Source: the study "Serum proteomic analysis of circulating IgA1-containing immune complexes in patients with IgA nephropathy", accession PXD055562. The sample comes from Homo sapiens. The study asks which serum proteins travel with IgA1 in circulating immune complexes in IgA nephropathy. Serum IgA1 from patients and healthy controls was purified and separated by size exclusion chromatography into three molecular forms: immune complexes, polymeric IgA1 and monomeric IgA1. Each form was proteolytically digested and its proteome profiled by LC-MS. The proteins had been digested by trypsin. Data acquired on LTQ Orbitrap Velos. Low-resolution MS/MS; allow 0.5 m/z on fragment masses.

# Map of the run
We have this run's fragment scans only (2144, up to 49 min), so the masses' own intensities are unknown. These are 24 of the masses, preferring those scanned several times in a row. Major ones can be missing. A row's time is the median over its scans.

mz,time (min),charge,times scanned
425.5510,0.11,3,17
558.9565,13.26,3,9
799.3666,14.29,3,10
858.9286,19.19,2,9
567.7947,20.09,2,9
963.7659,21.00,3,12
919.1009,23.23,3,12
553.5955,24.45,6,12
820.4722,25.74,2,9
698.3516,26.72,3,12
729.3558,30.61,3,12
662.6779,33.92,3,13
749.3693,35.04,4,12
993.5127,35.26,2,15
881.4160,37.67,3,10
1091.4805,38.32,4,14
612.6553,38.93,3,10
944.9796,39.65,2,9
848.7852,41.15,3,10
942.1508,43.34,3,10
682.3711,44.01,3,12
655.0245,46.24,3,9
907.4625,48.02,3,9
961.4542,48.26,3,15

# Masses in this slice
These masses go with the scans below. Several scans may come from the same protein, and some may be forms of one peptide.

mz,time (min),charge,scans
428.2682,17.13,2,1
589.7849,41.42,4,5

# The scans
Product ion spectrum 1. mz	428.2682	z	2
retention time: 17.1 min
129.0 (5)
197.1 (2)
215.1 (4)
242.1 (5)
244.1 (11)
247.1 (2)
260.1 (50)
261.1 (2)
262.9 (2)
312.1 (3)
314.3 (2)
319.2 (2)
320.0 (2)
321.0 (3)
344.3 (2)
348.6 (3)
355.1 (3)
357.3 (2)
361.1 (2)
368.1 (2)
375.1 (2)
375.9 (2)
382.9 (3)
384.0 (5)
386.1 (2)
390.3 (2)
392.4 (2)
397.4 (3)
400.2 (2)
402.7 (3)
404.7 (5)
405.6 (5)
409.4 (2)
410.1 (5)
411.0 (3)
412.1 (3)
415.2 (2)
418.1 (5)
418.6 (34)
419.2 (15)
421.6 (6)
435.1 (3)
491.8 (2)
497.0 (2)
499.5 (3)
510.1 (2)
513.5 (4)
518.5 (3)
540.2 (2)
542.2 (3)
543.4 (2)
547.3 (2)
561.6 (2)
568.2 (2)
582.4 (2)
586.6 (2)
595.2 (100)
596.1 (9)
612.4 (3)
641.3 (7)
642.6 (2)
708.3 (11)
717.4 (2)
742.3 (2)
Candidates, best first:
1. QGLTVLPK, 0.55
Ions assigned:
595.2 b6-NH3+
419.2 parent-H2O++
244.1 y2+
596.1 b6-NH3+ M+1
499.5 b5+
612.4 b6+
357.3 y3+
400.2 b4+

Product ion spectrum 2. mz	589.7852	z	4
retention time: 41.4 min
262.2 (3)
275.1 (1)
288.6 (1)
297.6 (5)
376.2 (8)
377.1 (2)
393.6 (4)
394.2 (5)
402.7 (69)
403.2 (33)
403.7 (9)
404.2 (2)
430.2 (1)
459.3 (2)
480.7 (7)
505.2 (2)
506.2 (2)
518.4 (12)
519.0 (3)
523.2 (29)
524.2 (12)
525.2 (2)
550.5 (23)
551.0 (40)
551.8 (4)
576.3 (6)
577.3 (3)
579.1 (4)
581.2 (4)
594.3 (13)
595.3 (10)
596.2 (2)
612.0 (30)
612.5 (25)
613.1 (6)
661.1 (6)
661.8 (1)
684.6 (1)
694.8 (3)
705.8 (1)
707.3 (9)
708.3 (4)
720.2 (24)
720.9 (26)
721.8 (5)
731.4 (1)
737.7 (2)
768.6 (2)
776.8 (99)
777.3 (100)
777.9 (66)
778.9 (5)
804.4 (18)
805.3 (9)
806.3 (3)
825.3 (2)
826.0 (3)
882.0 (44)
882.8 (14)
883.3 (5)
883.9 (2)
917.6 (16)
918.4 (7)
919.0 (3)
Candidates, best first:
1. KGETFSC[+45.9877]M[+15.9949]VGHEALPLAFTQK, 0.90
Protein: Immunoglobulin heavy constant alpha 2 (IGHA2, P01877) (or a close relative)
Ions assigned:
777.3 b14++
402.7 y7++
882.0 b16++
612.0 b17+++ or b11-NH3++
523.2 y4+
720.2 b13++
550.5 y10-H2O++ or b15+++
804.4 y7+
917.6 b17++ or y8+
594.3 y5+
518.4 b14+++
524.2 y4+ M+1
707.3 y6+
805.3 y7+ M+1
376.2 y3+
576.3 y5-H2O+
708.3 y6+ M+1
262.2 y4++
825.3 b15++
505.2 y4-H2O+
377.1 y3+ M+1
275.1 y2+

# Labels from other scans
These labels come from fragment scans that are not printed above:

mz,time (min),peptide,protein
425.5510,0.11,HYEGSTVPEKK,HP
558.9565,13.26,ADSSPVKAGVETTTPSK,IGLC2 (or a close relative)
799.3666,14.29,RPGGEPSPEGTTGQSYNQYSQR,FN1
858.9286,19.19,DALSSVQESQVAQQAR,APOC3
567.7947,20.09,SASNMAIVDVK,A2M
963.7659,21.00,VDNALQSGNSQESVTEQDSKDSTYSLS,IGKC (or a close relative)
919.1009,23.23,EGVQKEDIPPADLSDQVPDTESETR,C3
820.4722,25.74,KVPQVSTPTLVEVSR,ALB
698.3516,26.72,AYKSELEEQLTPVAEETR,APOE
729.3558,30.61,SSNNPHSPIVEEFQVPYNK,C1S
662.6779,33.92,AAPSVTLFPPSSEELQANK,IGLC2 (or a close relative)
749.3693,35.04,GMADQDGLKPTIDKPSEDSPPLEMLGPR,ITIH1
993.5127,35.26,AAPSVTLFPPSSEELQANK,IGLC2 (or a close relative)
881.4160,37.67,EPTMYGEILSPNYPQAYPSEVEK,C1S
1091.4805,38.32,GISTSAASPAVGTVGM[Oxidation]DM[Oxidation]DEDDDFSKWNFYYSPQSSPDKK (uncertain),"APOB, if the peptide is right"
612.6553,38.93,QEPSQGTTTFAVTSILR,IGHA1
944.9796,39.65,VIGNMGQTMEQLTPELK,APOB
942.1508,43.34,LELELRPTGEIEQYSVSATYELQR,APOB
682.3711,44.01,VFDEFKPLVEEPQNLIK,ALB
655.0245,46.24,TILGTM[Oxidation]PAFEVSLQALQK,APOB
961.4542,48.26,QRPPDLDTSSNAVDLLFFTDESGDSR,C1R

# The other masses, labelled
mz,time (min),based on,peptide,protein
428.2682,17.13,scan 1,QGLTVLPK (uncertain),-
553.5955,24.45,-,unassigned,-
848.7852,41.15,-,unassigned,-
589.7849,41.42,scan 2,KGETFSC[+45.9877]M[+15.9949]VGHEALPLAFTQK,IGHA2 (or a close relative)
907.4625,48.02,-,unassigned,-